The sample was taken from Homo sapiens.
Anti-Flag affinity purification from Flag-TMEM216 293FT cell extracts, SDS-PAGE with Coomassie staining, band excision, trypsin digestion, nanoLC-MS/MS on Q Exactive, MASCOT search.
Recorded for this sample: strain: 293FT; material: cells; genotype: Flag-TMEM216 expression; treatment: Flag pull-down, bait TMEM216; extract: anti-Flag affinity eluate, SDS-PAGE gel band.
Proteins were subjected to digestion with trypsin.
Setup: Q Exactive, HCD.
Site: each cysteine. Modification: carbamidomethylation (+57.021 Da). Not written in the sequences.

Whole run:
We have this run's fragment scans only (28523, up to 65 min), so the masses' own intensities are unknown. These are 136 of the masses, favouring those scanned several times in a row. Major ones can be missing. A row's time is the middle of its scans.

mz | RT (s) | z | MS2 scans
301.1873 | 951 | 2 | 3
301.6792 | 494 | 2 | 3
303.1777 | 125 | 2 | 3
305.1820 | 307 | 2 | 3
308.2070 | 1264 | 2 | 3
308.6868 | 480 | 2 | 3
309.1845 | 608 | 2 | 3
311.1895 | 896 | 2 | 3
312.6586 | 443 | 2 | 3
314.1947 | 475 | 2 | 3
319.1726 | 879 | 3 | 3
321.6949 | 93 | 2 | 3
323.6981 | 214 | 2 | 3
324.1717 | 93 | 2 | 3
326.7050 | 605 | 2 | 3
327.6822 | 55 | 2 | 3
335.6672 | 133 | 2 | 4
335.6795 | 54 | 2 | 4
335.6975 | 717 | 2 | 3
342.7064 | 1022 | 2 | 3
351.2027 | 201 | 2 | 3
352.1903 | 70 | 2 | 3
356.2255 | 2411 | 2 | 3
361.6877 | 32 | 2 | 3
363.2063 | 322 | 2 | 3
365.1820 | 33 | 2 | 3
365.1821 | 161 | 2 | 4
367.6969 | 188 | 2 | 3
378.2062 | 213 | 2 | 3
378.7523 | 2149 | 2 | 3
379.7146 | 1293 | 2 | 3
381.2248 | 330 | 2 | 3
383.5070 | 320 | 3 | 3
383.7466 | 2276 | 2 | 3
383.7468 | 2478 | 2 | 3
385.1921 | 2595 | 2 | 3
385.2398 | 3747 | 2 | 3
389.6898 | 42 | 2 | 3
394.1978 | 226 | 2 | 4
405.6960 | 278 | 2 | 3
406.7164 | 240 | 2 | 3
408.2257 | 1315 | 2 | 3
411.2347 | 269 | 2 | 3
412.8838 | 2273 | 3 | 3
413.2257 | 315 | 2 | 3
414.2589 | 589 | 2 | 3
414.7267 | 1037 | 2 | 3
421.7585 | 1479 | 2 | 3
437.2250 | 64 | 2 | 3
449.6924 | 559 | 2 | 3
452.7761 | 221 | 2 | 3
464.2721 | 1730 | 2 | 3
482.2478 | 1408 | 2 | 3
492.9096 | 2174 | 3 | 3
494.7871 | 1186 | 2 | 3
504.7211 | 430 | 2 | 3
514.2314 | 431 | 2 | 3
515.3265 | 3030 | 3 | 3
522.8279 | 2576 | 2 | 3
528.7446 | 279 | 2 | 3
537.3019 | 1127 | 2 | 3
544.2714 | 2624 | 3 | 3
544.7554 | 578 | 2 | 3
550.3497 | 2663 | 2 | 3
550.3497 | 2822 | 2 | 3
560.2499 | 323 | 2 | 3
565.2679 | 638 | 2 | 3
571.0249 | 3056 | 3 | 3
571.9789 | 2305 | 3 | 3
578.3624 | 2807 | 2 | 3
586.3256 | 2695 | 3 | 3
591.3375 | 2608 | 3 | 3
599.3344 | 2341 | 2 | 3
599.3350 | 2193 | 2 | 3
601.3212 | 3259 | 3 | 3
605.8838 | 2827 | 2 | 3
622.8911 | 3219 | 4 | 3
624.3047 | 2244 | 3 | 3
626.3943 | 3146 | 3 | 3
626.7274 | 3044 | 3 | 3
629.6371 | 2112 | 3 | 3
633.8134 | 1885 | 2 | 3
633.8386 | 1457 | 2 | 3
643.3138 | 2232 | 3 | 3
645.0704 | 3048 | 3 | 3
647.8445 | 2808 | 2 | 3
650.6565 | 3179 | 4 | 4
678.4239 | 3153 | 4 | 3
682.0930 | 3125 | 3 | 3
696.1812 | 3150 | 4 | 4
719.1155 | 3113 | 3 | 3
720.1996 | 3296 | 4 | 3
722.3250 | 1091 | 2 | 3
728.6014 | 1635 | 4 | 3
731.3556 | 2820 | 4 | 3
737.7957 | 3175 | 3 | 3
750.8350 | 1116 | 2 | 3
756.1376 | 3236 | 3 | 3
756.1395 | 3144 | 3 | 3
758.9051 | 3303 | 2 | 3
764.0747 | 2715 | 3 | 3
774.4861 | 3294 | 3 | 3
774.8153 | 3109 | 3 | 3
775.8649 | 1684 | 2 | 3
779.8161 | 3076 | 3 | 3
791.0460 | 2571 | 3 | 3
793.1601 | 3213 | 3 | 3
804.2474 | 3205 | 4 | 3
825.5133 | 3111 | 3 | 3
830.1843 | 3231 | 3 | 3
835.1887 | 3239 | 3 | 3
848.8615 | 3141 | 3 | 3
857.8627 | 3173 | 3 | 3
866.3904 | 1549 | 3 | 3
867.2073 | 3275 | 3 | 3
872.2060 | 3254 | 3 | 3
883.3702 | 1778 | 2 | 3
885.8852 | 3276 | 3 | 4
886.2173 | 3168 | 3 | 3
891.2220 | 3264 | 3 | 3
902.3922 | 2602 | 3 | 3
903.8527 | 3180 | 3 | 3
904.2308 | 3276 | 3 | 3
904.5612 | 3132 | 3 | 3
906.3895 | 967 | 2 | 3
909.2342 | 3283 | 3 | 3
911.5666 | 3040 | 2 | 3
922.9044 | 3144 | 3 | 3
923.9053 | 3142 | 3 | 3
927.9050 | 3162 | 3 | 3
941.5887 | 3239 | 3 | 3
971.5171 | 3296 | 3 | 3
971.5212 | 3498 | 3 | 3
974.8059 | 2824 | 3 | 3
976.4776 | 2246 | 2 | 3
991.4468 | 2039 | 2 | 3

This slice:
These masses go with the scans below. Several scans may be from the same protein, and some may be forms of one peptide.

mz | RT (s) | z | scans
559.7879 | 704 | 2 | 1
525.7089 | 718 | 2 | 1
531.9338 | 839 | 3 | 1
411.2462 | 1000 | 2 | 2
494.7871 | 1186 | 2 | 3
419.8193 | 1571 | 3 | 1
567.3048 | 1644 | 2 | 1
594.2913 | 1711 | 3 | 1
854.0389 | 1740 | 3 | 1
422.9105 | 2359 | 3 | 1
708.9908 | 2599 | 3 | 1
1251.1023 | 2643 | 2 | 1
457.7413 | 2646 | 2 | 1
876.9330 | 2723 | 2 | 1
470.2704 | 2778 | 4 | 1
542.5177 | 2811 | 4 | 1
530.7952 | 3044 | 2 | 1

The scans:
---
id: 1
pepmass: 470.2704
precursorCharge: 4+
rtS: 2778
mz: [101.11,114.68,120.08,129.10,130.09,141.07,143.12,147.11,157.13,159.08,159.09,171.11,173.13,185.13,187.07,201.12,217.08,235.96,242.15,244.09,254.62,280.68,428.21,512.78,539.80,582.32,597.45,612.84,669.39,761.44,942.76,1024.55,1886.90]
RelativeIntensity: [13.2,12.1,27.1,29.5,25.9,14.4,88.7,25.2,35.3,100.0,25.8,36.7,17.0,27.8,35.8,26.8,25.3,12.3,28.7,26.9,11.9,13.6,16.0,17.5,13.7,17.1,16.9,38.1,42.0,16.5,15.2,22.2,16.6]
Fragment annotation:
101.11	immonium K
129.10	y1-H2O
130.09	y1-NH3
143.12	GI-CO internal
147.11	y1
157.13	IA-CO internal
159.08	a2
159.09	immonium W
171.11	GI internal
173.13	LS-CO internal
185.13	IA internal
187.07	b2
201.12	LS internal
242.15	AGI internal
244.09	b3
428.21	b5
512.78	y8^2
612.84	y10^2
669.39	y11^2
761.44	y13^2
1024.55	y8
Shortlist: {"DAGIALLSITHRPSLWK": 0.99}
From: ATP-binding cassette sub-family D member 1 (ABCD1, P33897)

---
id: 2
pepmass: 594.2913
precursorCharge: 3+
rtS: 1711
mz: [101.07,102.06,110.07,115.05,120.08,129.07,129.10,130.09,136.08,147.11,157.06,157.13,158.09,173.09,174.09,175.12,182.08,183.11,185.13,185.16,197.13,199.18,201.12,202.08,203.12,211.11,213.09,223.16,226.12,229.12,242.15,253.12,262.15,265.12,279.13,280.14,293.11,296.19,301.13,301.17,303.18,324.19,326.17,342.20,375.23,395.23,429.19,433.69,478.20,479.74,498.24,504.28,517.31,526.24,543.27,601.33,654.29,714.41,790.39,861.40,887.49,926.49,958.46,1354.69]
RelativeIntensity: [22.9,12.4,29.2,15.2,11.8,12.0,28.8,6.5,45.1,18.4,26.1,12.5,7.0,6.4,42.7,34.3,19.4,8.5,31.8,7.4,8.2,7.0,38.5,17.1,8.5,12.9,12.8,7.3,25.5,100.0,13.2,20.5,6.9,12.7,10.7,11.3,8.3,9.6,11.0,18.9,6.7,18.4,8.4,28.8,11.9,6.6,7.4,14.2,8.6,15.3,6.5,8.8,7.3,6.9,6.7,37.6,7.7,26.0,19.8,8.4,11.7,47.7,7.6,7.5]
Fragment annotation:
101.07	immonium Q
102.06	immonium E
110.07	immonium H
136.08	immonium Y
158.09	y1-NH3
174.09	a2
175.12	y1
202.08	b2
262.15	y2
301.17	y5^2
326.17	PDL internal
375.23	y3
429.19	QYH internal
478.20	HQPD internal
504.28	y4
526.24	PQYH internal
601.33	y5
654.29	PQYHQ internal
714.41	y6
790.39	y13^2
926.49	y8
Shortlist: {"NSPQYHQPDLPEISR": 0.99}
From: Transmembrane protein 131-like (TMEM131L, A2VDJ0)

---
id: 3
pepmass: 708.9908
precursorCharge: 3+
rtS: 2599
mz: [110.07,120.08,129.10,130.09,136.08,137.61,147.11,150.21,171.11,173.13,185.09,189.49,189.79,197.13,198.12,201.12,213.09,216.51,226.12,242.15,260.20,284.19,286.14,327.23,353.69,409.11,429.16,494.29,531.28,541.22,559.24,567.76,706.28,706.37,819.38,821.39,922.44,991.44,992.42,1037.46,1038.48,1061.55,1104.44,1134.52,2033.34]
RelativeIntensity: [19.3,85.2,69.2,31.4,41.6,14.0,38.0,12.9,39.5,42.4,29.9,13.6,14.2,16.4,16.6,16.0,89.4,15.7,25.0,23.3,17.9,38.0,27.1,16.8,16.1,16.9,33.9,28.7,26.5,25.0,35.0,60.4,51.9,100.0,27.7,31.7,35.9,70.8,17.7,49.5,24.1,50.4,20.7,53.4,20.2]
Fragment annotation:
120.08	immonium F
129.10	y1-H2O
130.09	y1-NH3
147.11	y1
171.11	LG internal
185.09	DP-CO internal
213.09	DP internal
226.12	b2-H2O
260.20	y2
286.14	LGD internal
353.69	y6^2
429.16	DPDT internal
494.29	y4
541.22	b5-H2O
559.24	b5
567.76	y10^2
706.37	y6
819.38	b7
821.39	y7
922.44	y8
991.44	b9
1037.46	y9
1134.52	y10
Shortlist: {"KDEDAFLGDPDTDPDSFLK": 0.99}
From: Glutathione hydrolase 7 (GGT7, Q9UJ14)

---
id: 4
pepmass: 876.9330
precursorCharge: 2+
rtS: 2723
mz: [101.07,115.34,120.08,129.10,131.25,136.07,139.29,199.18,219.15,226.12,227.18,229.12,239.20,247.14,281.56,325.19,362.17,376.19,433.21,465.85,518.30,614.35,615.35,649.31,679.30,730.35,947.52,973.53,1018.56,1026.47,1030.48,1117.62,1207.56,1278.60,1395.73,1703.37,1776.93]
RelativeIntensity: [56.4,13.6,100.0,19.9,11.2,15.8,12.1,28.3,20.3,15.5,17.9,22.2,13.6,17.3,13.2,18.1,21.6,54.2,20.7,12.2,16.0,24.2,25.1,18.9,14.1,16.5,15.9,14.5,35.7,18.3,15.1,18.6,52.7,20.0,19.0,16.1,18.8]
Fragment annotation:
120.08	immonium F
129.10	y1-H2O
229.12	b2
376.19	b3
Shortlist: {"VEFIFVNVENWDNK": 0.60, "another sequence or form": 0.40}
From: E3 ubiquitin-protein ligase RNF103 (RNF103, O00237), if the peptide is right

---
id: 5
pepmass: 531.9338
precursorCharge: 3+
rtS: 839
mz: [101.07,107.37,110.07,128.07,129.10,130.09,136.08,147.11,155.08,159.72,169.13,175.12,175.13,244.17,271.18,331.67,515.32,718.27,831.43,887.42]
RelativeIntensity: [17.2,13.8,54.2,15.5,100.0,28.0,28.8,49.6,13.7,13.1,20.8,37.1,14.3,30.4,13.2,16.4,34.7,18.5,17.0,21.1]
Fragment annotation: none made
Shortlist: no reliable match

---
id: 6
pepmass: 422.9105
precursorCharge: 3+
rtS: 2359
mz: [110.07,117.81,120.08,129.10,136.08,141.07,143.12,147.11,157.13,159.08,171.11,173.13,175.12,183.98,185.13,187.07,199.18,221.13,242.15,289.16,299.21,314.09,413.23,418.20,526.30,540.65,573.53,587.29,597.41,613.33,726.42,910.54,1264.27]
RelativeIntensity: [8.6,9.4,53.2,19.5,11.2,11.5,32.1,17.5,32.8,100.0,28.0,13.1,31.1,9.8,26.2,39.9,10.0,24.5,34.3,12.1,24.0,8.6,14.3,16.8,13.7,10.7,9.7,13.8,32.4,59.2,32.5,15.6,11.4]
Fragment annotation:
110.07	immonium H
159.08	a2
175.12	y1
187.07	b2
242.15	AGI internal
413.23	y3
526.30	y4
613.33	y5
726.42	y6
910.54	y8
Shortlist: {"DAGIALLSITHR": 0.99}
From: ATP-binding cassette sub-family D member 1 (ABCD1, P33897)

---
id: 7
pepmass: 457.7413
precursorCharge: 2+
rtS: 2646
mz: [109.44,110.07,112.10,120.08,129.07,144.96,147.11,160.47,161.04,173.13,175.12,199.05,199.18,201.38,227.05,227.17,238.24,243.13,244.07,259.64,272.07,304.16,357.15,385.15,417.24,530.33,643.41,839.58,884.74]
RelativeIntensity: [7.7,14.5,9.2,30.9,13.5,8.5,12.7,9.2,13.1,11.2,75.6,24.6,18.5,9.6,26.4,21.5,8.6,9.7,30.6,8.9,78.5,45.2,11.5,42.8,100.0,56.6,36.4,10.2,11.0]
Fragment annotation:
175.12	y1
199.18	LL-CO internal
227.17	LL internal
244.07	a2
272.07	b2
357.15	a3
385.15	b3
417.24	y3
530.33	y4
643.41	y5
Shortlist: {"(pyro)-QCLLELR": 0.40, "(pyro)-QLCLELR": 0.35, "another sequence or form": 0.25}

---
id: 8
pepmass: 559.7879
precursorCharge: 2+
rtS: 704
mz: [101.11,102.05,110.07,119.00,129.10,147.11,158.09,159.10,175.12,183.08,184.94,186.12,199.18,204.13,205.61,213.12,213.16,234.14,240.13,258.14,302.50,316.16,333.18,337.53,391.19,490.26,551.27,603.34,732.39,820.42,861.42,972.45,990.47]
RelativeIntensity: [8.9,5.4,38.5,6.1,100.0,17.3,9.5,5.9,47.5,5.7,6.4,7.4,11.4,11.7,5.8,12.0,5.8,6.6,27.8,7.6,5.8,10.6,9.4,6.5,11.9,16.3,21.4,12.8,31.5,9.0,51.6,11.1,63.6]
Fragment annotation:
101.11	a1
102.05	immonium E
158.09	y1-NH3
175.12	y1
213.16	LV internal
240.13	b2-H2O
258.14	b2
391.19	y3
490.26	y4
551.27	precursor-NH3^2
603.34	y5
732.39	y6
861.42	y7
972.45	y8-H2O
990.47	y8
Shortlist: {"KEEELVSER": 0.99}
From: ATP-binding cassette sub-family D member 1 (ABCD1, P33897)

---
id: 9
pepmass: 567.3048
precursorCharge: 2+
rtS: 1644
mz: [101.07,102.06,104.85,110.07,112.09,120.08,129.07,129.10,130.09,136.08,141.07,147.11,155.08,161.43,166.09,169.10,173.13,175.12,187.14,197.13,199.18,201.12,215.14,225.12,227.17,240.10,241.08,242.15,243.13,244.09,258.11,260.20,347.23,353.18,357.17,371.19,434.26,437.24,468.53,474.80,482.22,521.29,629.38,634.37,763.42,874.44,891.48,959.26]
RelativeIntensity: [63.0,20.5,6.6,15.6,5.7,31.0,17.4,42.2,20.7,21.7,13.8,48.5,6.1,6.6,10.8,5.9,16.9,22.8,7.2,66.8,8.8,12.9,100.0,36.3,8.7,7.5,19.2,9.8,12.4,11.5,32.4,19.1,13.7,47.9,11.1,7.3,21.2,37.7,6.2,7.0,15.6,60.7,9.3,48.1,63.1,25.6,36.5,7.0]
Fragment annotation:
101.07	immonium Q
102.06	a1
129.10	y1-H2O
130.09	y1-NH3
147.11	y1
173.13	LS-CO internal
201.12	LS internal
215.14	a2
225.12	b2-H2O
240.10	QE-H2O internal
242.15	LQ internal
243.13	b2
258.11	QE internal
260.20	y2
347.23	y3
353.18	b3-H2O
371.19	b3
434.26	y4
437.24	y8-H2O^2
482.22	b4-H2O
521.29	y5
634.37	y6
763.42	y7
874.44	y8-NH3
891.48	y8
Shortlist: {"ELQELSSSIK": 0.99}
From: E3 UFM1-protein ligase 1 (UFL1, O94874)

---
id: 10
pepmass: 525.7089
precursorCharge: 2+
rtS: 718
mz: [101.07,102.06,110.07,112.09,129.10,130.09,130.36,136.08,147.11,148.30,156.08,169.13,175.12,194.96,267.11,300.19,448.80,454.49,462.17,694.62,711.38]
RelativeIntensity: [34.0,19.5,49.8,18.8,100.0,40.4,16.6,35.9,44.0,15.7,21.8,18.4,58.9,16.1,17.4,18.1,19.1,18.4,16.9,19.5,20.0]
Fragment annotation: none made
Shortlist: not identified

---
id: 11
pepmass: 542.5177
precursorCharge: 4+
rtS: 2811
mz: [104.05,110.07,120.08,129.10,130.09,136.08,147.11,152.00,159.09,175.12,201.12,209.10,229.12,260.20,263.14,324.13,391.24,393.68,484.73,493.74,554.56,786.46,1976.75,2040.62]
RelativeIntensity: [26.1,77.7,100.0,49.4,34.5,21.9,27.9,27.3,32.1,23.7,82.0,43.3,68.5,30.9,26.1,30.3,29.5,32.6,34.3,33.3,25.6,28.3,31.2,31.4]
Fragment annotation:
104.05	immonium M
110.07	immonium H
120.08	immonium F
129.10	y1-H2O
130.09	y1-NH3
147.11	y1
201.12	LS internal
209.10	b2
229.12	DL internal
260.20	y2
324.13	b3
391.24	y3
393.68	b7^2
484.73	b9-H2O^2
493.74	b9^2
Shortlist: {"HADPLHDLSFDNSDLVMLK": 0.90}
From: Integrator complex subunit 1 (INTS1, Q8N201)

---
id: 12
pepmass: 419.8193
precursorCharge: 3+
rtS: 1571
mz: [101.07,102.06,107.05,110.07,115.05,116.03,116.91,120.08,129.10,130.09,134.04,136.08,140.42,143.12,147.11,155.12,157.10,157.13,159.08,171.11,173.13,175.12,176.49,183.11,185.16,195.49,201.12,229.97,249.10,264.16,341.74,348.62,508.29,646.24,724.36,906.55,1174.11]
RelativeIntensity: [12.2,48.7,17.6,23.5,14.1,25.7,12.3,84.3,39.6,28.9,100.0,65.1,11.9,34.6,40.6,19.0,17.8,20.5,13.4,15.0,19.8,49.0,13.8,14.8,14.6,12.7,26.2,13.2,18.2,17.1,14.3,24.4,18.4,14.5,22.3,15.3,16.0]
Fragment annotation: none made
Shortlist: none found

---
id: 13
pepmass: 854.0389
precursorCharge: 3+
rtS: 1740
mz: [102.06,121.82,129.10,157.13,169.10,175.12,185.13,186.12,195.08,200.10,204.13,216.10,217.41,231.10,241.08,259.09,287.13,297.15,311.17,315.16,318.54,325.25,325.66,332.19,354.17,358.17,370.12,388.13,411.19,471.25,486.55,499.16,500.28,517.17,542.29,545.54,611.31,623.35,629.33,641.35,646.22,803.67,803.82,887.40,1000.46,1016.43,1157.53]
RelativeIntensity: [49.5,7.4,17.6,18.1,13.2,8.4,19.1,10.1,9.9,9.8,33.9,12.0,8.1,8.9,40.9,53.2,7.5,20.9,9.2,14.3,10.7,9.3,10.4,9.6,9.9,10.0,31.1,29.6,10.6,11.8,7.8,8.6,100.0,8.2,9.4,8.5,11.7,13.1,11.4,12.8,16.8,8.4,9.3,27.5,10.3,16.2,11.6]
Fragment annotation:
102.06	immonium E
129.10	y1-H2O
157.13	a2
185.13	b2
186.12	y2-H2O
204.13	y2
287.13	SQA internal
297.15	PAQ internal
315.16	y6^2
332.19	y3
354.17	PAQG internal
358.17	SQAA internal
370.12	EEE-H2O internal
388.13	EEE internal
471.25	b5
500.28	y5
517.17	EEEE internal
542.29	b6
611.31	y6-H2O
623.35	b7-H2O
629.33	y6
641.35	b7
887.40	y8
1016.43	y9
1157.53	b11
Shortlist: {"ALSQAAVEEEEEEEEEEEPAQGK": 0.99}
From: RRP12-like protein (RRP12, Q5JTH9)

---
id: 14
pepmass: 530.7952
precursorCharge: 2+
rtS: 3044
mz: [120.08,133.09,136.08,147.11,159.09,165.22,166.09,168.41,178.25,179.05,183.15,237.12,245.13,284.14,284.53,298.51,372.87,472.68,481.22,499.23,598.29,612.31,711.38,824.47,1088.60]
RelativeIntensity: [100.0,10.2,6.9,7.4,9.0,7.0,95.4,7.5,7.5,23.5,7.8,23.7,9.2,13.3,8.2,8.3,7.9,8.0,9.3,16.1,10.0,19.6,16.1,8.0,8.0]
Fragment annotation:
120.08	immonium F
159.09	immonium W
166.09	y1
183.15	a2
237.12	y2
284.14	PW internal
499.23	PWSQ internal
612.31	b5
711.38	b6
824.47	b7
Shortlist: {"LPWSQVLAF": 0.99}
From: Glutathione hydrolase 7 (GGT7, Q9UJ14)

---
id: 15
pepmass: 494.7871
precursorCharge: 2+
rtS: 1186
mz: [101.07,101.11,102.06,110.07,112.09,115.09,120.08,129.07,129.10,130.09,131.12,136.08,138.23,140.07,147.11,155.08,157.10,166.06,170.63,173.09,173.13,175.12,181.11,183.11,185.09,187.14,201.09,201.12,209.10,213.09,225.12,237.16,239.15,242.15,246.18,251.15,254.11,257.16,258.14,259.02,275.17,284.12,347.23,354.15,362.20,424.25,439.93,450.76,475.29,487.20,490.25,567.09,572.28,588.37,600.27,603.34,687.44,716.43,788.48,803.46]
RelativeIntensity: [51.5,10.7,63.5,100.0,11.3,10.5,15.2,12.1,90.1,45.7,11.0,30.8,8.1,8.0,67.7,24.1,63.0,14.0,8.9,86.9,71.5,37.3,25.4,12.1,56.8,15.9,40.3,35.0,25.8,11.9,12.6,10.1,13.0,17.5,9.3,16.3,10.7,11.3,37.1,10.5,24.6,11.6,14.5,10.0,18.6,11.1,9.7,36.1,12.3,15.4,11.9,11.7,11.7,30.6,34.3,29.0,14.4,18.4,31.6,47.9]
Fragment annotation:
101.07	immonium Q
101.11	immonium K
102.06	immonium E
129.10	y1-H2O
130.09	y1-NH3
147.11	y1
173.09	a2
201.09	b2
246.18	y2
284.12	b3-H2O
347.23	y3
475.29	y4
588.37	y5
687.44	y6
788.48	y7
Shortlist: {"AETVIQTVK": 0.99}
From: Protein DOP1A (DOP1A, Q5JWR5)
Likely interfering peptide: SPSLLQSGAK [z=2] - b2 185.09, y3 275.17, y4 362.20, y6 603.34, y8 803.46

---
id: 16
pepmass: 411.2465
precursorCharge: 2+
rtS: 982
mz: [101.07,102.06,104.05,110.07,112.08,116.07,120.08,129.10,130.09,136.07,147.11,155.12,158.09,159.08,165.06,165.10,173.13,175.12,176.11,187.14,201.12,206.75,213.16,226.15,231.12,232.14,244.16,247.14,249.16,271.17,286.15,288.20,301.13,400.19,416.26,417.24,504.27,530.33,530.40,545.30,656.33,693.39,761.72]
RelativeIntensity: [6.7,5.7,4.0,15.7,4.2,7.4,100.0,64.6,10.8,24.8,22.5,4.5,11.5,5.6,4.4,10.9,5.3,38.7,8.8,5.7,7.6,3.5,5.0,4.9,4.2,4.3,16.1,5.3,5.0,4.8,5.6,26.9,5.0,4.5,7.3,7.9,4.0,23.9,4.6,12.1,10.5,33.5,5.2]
Fragment annotation: none made
Shortlist: unidentified

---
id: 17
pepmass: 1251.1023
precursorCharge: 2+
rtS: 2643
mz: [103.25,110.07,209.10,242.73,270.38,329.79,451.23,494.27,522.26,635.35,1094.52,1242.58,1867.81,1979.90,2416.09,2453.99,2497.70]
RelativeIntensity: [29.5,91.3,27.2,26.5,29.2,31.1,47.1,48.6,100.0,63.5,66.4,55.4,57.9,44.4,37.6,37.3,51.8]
Fragment annotation: none made
Shortlist: none found

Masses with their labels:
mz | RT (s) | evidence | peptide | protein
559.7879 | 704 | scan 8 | KEEELVSER | ABCD1
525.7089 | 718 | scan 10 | not assigned | -
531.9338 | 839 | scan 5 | not assigned | -
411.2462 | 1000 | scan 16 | not assigned | -
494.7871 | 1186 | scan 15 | AETVIQTVK | DOP1A
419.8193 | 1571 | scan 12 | not assigned | -
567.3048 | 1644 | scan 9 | ELQELSSSIK | UFL1
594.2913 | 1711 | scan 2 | NSPQYHQPDLPEISR | TMEM131L
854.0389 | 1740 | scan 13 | ALSQAAVEEEEEEEEEEEPAQGK | RRP12
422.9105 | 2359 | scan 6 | DAGIALLSITHR | ABCD1
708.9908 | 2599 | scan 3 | KDEDAFLGDPDTDPDSFLK | GGT7
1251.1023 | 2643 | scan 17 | not assigned | -
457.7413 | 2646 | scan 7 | (pyro)-QCLLELR (only a guess) | -
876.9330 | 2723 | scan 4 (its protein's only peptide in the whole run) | VEFIFVNVENWDNK (uncertain) | RNF103, if the peptide is right (rests on one peptide)
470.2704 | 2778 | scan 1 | DAGIALLSITHRPSLWK | ABCD1
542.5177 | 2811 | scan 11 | HADPLHDLSFDNSDLVMLK | INTS1
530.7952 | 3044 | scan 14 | LPWSQVLAF | GGT7

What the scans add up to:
- Scans 1, 6 and 8: 3 peptides of ATP-binding cassette sub-family D member 1 (ABCD1, P33897). These scans cover residues 373-381 and 649-665 of its 745 residues.
- Scans 3 and 14: 2 peptides of Glutathione hydrolase 7 (GGT7, Q9UJ14). These scans cover residues 45-63 and 249-257 of its 662 residues.